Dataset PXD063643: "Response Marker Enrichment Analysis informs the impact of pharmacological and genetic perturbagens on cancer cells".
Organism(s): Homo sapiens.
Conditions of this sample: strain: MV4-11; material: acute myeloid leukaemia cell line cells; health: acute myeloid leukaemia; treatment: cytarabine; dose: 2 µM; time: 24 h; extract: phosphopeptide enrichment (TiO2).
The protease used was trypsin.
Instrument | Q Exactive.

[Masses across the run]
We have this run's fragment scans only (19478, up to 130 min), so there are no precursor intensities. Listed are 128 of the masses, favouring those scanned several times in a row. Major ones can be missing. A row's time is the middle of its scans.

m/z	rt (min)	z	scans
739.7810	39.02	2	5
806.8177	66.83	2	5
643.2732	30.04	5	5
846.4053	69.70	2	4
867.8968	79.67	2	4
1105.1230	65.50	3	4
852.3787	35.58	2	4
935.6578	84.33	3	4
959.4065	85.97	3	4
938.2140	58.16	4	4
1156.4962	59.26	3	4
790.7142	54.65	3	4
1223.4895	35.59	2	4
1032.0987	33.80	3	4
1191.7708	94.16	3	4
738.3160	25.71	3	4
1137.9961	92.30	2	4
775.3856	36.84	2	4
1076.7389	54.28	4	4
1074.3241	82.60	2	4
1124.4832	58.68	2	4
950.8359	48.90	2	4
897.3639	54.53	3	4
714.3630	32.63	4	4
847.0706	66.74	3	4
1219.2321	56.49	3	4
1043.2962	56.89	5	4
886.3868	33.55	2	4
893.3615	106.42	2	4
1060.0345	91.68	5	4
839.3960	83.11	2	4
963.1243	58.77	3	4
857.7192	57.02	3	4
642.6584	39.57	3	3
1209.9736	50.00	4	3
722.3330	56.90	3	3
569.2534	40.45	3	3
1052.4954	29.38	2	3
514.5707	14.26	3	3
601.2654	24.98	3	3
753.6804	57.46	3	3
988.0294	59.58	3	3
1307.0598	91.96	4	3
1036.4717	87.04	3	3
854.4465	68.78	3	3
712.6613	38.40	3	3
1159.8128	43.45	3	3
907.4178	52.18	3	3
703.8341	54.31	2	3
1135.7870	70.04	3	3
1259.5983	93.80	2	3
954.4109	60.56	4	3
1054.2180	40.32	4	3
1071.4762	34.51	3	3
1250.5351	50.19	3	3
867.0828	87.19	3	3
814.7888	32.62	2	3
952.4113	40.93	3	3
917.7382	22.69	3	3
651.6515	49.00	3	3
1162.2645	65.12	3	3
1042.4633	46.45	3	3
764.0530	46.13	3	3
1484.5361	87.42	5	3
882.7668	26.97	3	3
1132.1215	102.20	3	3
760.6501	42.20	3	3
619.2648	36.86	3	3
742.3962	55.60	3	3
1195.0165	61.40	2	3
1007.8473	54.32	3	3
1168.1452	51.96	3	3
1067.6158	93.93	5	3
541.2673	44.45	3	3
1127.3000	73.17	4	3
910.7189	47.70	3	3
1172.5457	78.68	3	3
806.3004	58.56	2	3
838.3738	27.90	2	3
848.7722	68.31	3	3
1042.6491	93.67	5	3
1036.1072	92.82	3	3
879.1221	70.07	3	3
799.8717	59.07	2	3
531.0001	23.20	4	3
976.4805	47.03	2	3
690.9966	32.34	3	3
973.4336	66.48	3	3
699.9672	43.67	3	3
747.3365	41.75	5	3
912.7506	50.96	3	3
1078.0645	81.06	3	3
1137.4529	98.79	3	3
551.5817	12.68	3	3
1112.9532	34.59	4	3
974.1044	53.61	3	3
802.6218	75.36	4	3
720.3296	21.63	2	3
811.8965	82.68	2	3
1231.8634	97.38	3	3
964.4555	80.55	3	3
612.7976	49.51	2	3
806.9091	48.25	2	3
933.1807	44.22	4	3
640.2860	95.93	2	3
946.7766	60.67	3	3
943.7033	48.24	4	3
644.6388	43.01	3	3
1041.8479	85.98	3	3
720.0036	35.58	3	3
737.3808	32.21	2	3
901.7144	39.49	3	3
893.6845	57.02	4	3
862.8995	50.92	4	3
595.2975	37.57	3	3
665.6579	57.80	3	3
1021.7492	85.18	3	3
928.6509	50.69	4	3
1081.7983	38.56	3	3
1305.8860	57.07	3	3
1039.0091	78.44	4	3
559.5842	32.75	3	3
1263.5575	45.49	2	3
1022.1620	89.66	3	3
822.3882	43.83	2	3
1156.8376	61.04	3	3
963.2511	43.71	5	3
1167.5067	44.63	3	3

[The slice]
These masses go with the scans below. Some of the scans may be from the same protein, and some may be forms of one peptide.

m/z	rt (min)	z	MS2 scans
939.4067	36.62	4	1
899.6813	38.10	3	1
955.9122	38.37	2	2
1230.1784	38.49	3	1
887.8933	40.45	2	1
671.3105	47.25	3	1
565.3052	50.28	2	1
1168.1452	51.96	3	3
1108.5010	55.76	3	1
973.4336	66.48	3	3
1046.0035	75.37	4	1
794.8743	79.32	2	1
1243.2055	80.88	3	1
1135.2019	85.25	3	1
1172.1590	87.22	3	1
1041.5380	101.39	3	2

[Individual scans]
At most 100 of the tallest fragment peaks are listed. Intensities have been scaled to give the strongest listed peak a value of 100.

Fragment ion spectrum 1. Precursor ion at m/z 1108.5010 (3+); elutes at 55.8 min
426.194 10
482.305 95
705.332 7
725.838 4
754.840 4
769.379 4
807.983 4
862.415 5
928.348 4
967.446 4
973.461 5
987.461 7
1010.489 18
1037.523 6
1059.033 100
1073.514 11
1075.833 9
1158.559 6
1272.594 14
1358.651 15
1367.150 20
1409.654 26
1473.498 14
Top candidate: S[+79.9663]PVKPMDSITS[+79.9663]PSIAELHNSVTNC[+57.0215]DPPLR via the M+1 peak
Est. probability: 40%
Other contenders: S[+79.9663]PVKPMDS[+79.9663]ITSPSIAELHNSVTNC[+57.0215]DPPLR via the M+1 peak - 10%; S[+79.9663]PVKPMDSIT[+79.9663]SPSIAELHNSVTNC[+57.0215]DPPLR via the M+1 peak - 5%
The site of the modification is ambiguous.
Marked peaks for the first candidate: y4+ (482.305); y12++ (705.332); y18++ (1010.489); y10+ (1158.559); y11+ (1272.594); y25-H3PO4++ (1367.150); y12+ (1409.654)

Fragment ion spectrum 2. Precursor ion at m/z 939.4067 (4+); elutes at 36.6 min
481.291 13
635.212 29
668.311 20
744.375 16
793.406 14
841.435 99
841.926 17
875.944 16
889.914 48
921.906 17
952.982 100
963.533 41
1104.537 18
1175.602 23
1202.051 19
Top candidate: KYSSS[+79.9663]VSEQDSGLDGMPGS[+79.9663]PPPSQPDPEHLDKPK via the M+1 peak
Est. probability: 10%
Other contenders: KYSS[+79.9663]SVSEQDSGLDGMPGS[+79.9663]PPPSQPDPEHLDKPK via the M+1 peak - 10%; KYSSSVS[+79.9663]EQDSGLDGMPGS[+79.9663]PPPSQPDPEHLDKPK via the M+1 peak - 10%; KYS[+79.9663]SSVSEQDSGLDGMPGS[+79.9663]PPPSQPDPEHLDKPK via the M+1 peak - 10%
The site of the modification is ambiguous.
Marked peaks for the first candidate: y18+++ (668.311); y13++ (744.375); y15++ (841.435); y16-H3PO4++ (875.944); y18-H3PO4++ (952.982); y8+ (963.533); y10+ (1175.602)

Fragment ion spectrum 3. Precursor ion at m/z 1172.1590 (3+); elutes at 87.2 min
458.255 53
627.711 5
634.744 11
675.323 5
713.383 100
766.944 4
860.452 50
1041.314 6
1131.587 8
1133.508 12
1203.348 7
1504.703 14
Top candidate: IGFPETTEEELEEIAS[+79.9663]ENS[+79.9663]DC[+57.0215]IFPSAPDVK via the M+1 peak
Est. probability: 45%
Marked peaks: y4+ (458.255); y7+ (713.383); y8+ (860.452); b10+ (1133.508)

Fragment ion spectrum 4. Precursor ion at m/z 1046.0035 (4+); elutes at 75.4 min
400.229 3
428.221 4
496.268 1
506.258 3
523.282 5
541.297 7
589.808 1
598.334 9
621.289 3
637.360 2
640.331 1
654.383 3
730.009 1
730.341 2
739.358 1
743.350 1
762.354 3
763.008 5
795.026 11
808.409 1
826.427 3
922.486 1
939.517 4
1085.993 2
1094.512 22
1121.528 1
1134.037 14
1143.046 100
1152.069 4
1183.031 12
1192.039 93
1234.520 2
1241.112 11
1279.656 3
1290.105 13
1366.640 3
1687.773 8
Top candidate: EALNIIGDISTSTVSTPVPPPVDDTWLQSASSHS[+79.9663]PTPQR
Est. probability: 50%
Other contenders: EALNIIGDISTSTVSTPVPPPVDDTWLQSASS[+79.9663]HSPTPQR - 15%; EALNIIGDISTSTVSTPVPPPVDDTWLQSAS[+79.9663]SHSPTPQR - 10%; EALNIIGDISTSTVSTPVPPPVDDTWLQS[+79.9663]ASSHSPTPQR - 10%
The site of the modification is ambiguous.
Marked peaks for the first candidate: y3+ (400.229); b4+ (428.221); internal-PPPVD (506.258); b5-H2O+ (523.282); b5+ (541.297); y5+ (598.334); internal-PPPVDD (621.289); b6-NH3+ (637.360); b6+ (654.383); y21+++ (795.026); b8-H2O+ (808.409); b8+ (826.427); b9-NH3+ (922.486); b9+ (939.517); y19-H2O++ (1085.993); y20-H3PO4++ (1094.512); y21-H3PO4++ (1143.046); y21-H2O++ (1183.031); y21++ (1192.039); y11+ (1234.520); y23-H3PO4++ (1241.112); y23++ (1290.105)

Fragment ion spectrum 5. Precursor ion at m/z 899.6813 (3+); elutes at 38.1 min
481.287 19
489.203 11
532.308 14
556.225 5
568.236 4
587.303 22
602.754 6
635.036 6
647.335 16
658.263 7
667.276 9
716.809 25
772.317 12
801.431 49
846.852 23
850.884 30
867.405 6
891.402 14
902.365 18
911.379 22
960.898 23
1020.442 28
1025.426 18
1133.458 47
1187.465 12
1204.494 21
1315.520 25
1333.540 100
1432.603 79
Top candidate: FGESEEVEMEVES[+79.9663]DEEDDKQEK
Est. probability: 99%
Marked peaks: internal-EVEM (489.203); y4+ (532.308); y9++ (568.236); y10-H3PO4++ (602.754); y5+ (647.335); y11-H3PO4++ (667.276); y12-H3PO4++ (716.809); y14-H3PO4++ (846.852); y7+ (891.402); y15-H3PO4++ (911.379); y16-H3PO4++ (960.898); y8+ (1020.442); y17-H3PO4++ (1025.426); y19-H3PO4++ (1133.458); y10-H3PO4+ (1204.494); y11-H3PO4+ (1333.540); y12-H3PO4+ (1432.603)

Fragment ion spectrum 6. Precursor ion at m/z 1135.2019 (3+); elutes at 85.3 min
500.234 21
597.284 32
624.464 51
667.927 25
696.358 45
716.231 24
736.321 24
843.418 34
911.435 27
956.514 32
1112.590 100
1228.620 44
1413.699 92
Top candidate: NTPVS[+79.9663]PGSTFPDVKPDLEDVDGVLFVSFESK via the M+1 peak
Est. probability: 25%
Other contenders: NT[+79.9663]PVSPGSTFPDVKPDLEDVDGVLFVSFESK via the M+1 peak - 15%; N[+0.9840]T[+79.9663]PVSPGSTFPDVKPDLEDVDGVLFVSFESK - 5%; NTPVSPGS[+79.9663]TFPDVKPDLEDVDGVLFVSFESK via the M+1 peak - 5%
Marked peaks for the first candidate: y5+ (597.284); y6+ (696.358); y7+ (843.418); y8+ (956.514); y10+ (1112.590)

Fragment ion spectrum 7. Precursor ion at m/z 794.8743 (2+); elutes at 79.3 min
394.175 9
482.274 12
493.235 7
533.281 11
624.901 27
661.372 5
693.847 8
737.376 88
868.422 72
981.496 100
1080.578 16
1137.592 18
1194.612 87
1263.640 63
Top candidate: NLS[+79.9663]GGVLMGFMLNR
Est. probability: 99%
Marked peaks: y4+ (533.281); y6+ (737.376); y7+ (868.422); y8+ (981.496); y9+ (1080.578); y10+ (1137.592); y11+ (1194.612); y12-H3PO4+ (1263.640)

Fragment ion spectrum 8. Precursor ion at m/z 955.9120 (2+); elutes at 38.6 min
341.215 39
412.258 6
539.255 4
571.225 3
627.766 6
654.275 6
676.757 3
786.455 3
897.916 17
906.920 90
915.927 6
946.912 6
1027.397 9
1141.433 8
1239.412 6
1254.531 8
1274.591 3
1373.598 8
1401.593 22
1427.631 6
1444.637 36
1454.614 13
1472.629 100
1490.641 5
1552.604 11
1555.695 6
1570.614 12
Top candidate: RT[+79.9663]PSDDEEDNLFAPPK
Est. probability: 45%
Other contenders: RTPS[+79.9663]DDEEDNLFAPPK - 45%
The site of the modification is ambiguous.
Marked peaks for the first candidate: y4+ (412.258); b5-H3PO4+ (539.255); b10-H3PO4++ (571.225); b11-H3PO4++ (627.766); b11++ (676.757); y7+ (786.455); precursor-H3PO4++ (906.920); precursor-H2O++ (946.912); b9-H3PO4+ (1027.397); b10+ (1239.412); b11-H3PO4+ (1254.531); y11+ (1274.591); b12-H3PO4+ (1401.593); b13-H3PO4+ (1472.629); b13-H2O+ (1552.604); y14-H2O+ (1555.695); b13+ (1570.614)

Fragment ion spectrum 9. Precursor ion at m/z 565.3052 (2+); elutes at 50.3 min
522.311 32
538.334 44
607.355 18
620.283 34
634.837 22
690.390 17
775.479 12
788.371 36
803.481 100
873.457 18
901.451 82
Top candidate: KQS[+79.9663]PVPALPI
Est. probability: 90%
Marked peaks: b5-H3PO4+ (522.311); b5+ (620.283); b7-H3PO4+ (690.390); y8-H3PO4+ (775.479); b7+ (788.371); b8-H3PO4+ (803.481); y8+ (873.457); b8+ (901.451)

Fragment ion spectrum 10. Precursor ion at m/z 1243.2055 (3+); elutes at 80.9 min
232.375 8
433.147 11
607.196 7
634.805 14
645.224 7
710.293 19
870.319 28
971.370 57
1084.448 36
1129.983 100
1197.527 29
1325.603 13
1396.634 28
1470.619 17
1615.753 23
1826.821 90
Top candidate: LGTPEAN[+0.9840]GQEENDLPPGT[+79.9663]PDAFAQLLTC[+57.0215]PYC[+57.0215]DR
Est. probability: 45%
Other contenders: LGTPEANGQEENDLPPGT[+79.9663]PDAFAQLLTC[+57.0215]PYC[+57.0215]DR via the M+1 peak - 30%; LGTPEANGQEEN[+0.9840]DLPPGT[+79.9663]PDAFAQLLTC[+57.0215]PYC[+57.0215]DR - 10%
Either deamidation, or the instrument picked a heavier isotope.
Marked peaks for the first candidate: y3-NH3+ (433.147); internal-PPGT[+79.9663]PD (645.224); y5+ (710.293); y6+ (870.319); y7+ (971.370); y8+ (1084.448); y19++ (1129.983); y9+ (1197.527); y10+ (1325.603); y11+ (1396.634); y15+ (1826.821)

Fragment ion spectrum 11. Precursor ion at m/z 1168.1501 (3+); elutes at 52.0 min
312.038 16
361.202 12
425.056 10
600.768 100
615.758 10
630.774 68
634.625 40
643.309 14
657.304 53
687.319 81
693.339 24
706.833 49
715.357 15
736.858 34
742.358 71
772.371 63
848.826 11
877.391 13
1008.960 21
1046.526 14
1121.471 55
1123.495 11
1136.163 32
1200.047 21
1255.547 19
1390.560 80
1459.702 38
Top candidate: no reliable match

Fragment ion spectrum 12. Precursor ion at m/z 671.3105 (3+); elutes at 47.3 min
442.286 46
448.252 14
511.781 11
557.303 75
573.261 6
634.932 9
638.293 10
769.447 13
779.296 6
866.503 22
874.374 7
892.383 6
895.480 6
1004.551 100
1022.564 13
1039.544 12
Top candidate: AGM[+15.9949]SSNQSISS[+79.9663]PVLDAVPR
Est. probability: 80%
Other contenders: AGM[+15.9949]SSNQSIS[+79.9663]SPVLDAVPR - 10%
The site of the modification is ambiguous.
Marked peaks for the first candidate: y4+ (442.286); y10-H3PO4++ (511.781); y5+ (557.303); y7+ (769.447); b8+ (779.296); y8+ (866.503); b9-H2O+ (874.374); b9+ (892.383); y10-H3PO4+ (1022.564)

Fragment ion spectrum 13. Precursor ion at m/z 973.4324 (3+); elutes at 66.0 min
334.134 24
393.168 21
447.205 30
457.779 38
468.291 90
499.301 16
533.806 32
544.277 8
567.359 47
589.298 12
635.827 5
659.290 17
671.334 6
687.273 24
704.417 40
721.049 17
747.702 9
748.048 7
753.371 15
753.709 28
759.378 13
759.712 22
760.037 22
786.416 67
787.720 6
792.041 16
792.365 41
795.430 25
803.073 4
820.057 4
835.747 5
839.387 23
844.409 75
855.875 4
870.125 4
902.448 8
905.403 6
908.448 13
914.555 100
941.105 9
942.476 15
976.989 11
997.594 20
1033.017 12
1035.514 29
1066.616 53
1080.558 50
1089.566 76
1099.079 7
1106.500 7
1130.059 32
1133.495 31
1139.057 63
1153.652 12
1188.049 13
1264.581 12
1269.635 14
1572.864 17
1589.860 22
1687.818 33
Top candidate: ISYT[+79.9663]PPES[+79.9663]PVPSYASST[+79.9663]PLHVPVPR
Est. probability: 65%
Other contenders: IS[+79.9663]YTPPES[+79.9663]PVPSYASST[+79.9663]PLHVPVPR - 20%
The site of the modification is ambiguous.
Marked peaks for the first candidate: y8++ (457.779); y4+ (468.291); y9-H3PO4++ (499.301); b5-H3PO4+ (544.277); y5+ (567.359); internal-PPES[+79.9663]PV (687.273); y6+ (704.417); y15-H3PO4++ (795.430); y15++ (844.409); y8+ (914.555); y17++ (942.476); y18-H3PO4++ (976.989); y9-H3PO4+ (997.594); b10-H3PO4+ (1133.495); y11+ (1269.635); y15+ (1687.818)

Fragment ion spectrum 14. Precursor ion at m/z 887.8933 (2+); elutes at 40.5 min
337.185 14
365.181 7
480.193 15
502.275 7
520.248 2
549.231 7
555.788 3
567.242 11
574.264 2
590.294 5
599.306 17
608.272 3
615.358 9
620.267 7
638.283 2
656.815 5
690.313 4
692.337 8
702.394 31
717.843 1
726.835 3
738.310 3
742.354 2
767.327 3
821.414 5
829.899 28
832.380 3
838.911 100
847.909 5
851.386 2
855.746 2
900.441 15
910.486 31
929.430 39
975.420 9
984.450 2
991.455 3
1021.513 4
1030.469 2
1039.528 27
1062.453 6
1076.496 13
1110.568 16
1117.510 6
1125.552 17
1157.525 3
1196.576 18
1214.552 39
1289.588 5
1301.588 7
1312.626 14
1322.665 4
Top candidate: [-17.0265]-QLS[+79.9663]ADSAEAHSLNVNR
Est. probability: 99%
Marked peaks: b4-H3PO4+ (365.181); y4+ (502.275); y10++ (555.788); b6-H3PO4+ (567.242); y11-H2O++ (590.294); y11++ (599.306); y5+ (615.358); b7-H3PO4+ (638.283); y12++ (656.815); y13++ (692.337); y6+ (702.394); b8-H3PO4+ (767.327); y15++ (832.380); precursor-H3PO4++ (838.911); y8+ (910.486); b10-H3PO4+ (975.420); y9-H2O+ (1021.513); y9+ (1039.528); b11-H3PO4+ (1062.453); y10+ (1110.568); b13-H3PO4+ (1289.588); y12+ (1312.626)

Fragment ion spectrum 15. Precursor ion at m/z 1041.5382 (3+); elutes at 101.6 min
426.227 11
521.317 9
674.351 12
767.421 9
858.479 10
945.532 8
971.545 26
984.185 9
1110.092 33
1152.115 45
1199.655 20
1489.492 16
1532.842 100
Top candidate: GSPALLPST[+79.9663]PTMPLFPHVLDLLAPLDSSR
Est. probability: 35%
Other contenders: GS[+79.9663]PALLPSTPTMPLFPHVLDLLAPLDSSR - 30%; GSPALLPS[+79.9663]TPTMPLFPHVLDLLAPLDSSR - 20%
The site of the modification is ambiguous.
Marked peaks for the first candidate: b5+ (426.227); b6-H2O+ (521.317); y6+ (674.351); y8+ (858.479); y17++ (945.532); y9+ (971.545); y20++ (1110.092); y11+ (1199.655); y14+ (1532.842)

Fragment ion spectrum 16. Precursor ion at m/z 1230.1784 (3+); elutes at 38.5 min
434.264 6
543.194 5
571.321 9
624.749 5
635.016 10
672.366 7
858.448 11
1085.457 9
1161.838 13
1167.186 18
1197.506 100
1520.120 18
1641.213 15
Top candidate: KIALESEGRPEEQMES[+79.9663]DNC[+57.0215]SGGDDDWTHLSSK via the M+1 peak
Est. probability: 20%
Other contenders: KIALESEGRPEEQMESDNC[+57.0215]S[+79.9663]GGDDDWTHLSSK via the M+1 peak - 20%; KIALES[+79.9663]EGRPEEQMESDNC[+57.0215]SGGDDDWTHLSSK via the M+1 peak - 20%
The site of the modification is ambiguous.
Marked peaks for the first candidate: y4+ (434.264); y5+ (571.321); y6+ (672.366); y7+ (858.448)

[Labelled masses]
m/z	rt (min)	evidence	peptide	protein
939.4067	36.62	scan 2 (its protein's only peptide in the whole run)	KYSSS[+79.9663]VSEQDSGLDGMPGS[+79.9663]PPPSQPDPEHLDKPK via the M+1 peak (only a guess)	SASH1, if the peptide is right (rests on one peptide)
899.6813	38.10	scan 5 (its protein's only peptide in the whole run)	FGESEEVEMEVES[+79.9663]DEEDDKQEK	SF3A1 (rests on one peptide)
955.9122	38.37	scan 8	RT[+79.9663]PSDDEEDNLFAPPK (site uncertain)	WASHC2A (or a close relative)
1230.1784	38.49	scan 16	KIALESEGRPEEQMES[+79.9663]DNC[+57.0215]SGGDDDWTHLSSK via the M+1 peak (only a guess)	SQSTM1, if the peptide is right
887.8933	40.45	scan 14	[-17.0265]-QLS[+79.9663]ADSAEAHSLNVNR	SIK3
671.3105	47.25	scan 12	AGM[+15.9949]SSNQSISS[+79.9663]PVLDAVPR (site uncertain)	SRRM2
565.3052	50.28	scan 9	KQS[+79.9663]PVPALPI	HERC2
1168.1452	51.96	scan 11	no label	-
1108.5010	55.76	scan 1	S[+79.9663]PVKPMDSITS[+79.9663]PSIAELHNSVTNC[+57.0215]DPPLR via the M+1 peak (only a guess)	ZEB2, if the peptide is right
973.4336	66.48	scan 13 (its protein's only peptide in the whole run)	ISYT[+79.9663]PPES[+79.9663]PVPSYASST[+79.9663]PLHVPVPR (site uncertain)	ETV6 (rests on one peptide)
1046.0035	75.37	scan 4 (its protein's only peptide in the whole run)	EALNIIGDISTSTVSTPVPPPVDDTWLQSASSHS[+79.9663]PTPQR (site uncertain)	DNM2 (rests on one peptide)
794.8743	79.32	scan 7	NLS[+79.9663]GGVLMGFMLNR	DENND4A
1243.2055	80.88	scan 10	LGTPEAN[+0.9840]GQEENDLPPGT[+79.9663]PDAFAQLLTC[+57.0215]PYC[+57.0215]DR (uncertain)	ZEB2
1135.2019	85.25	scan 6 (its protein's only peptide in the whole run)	NTPVS[+79.9663]PGSTFPDVKPDLEDVDGVLFVSFESK via the M+1 peak (only a guess)	MGA, if the peptide is right (rests on one peptide)
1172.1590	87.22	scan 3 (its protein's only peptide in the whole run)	IGFPETTEEELEEIAS[+79.9663]ENS[+79.9663]DC[+57.0215]IFPSAPDVK via the M+1 peak (only a guess)	STRAP, if the peptide is right (rests on one peptide)
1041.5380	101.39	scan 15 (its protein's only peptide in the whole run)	GSPALLPST[+79.9663]PTMPLFPHVLDLLAPLDSSR (site uncertain)	ZC3H7B (rests on one peptide)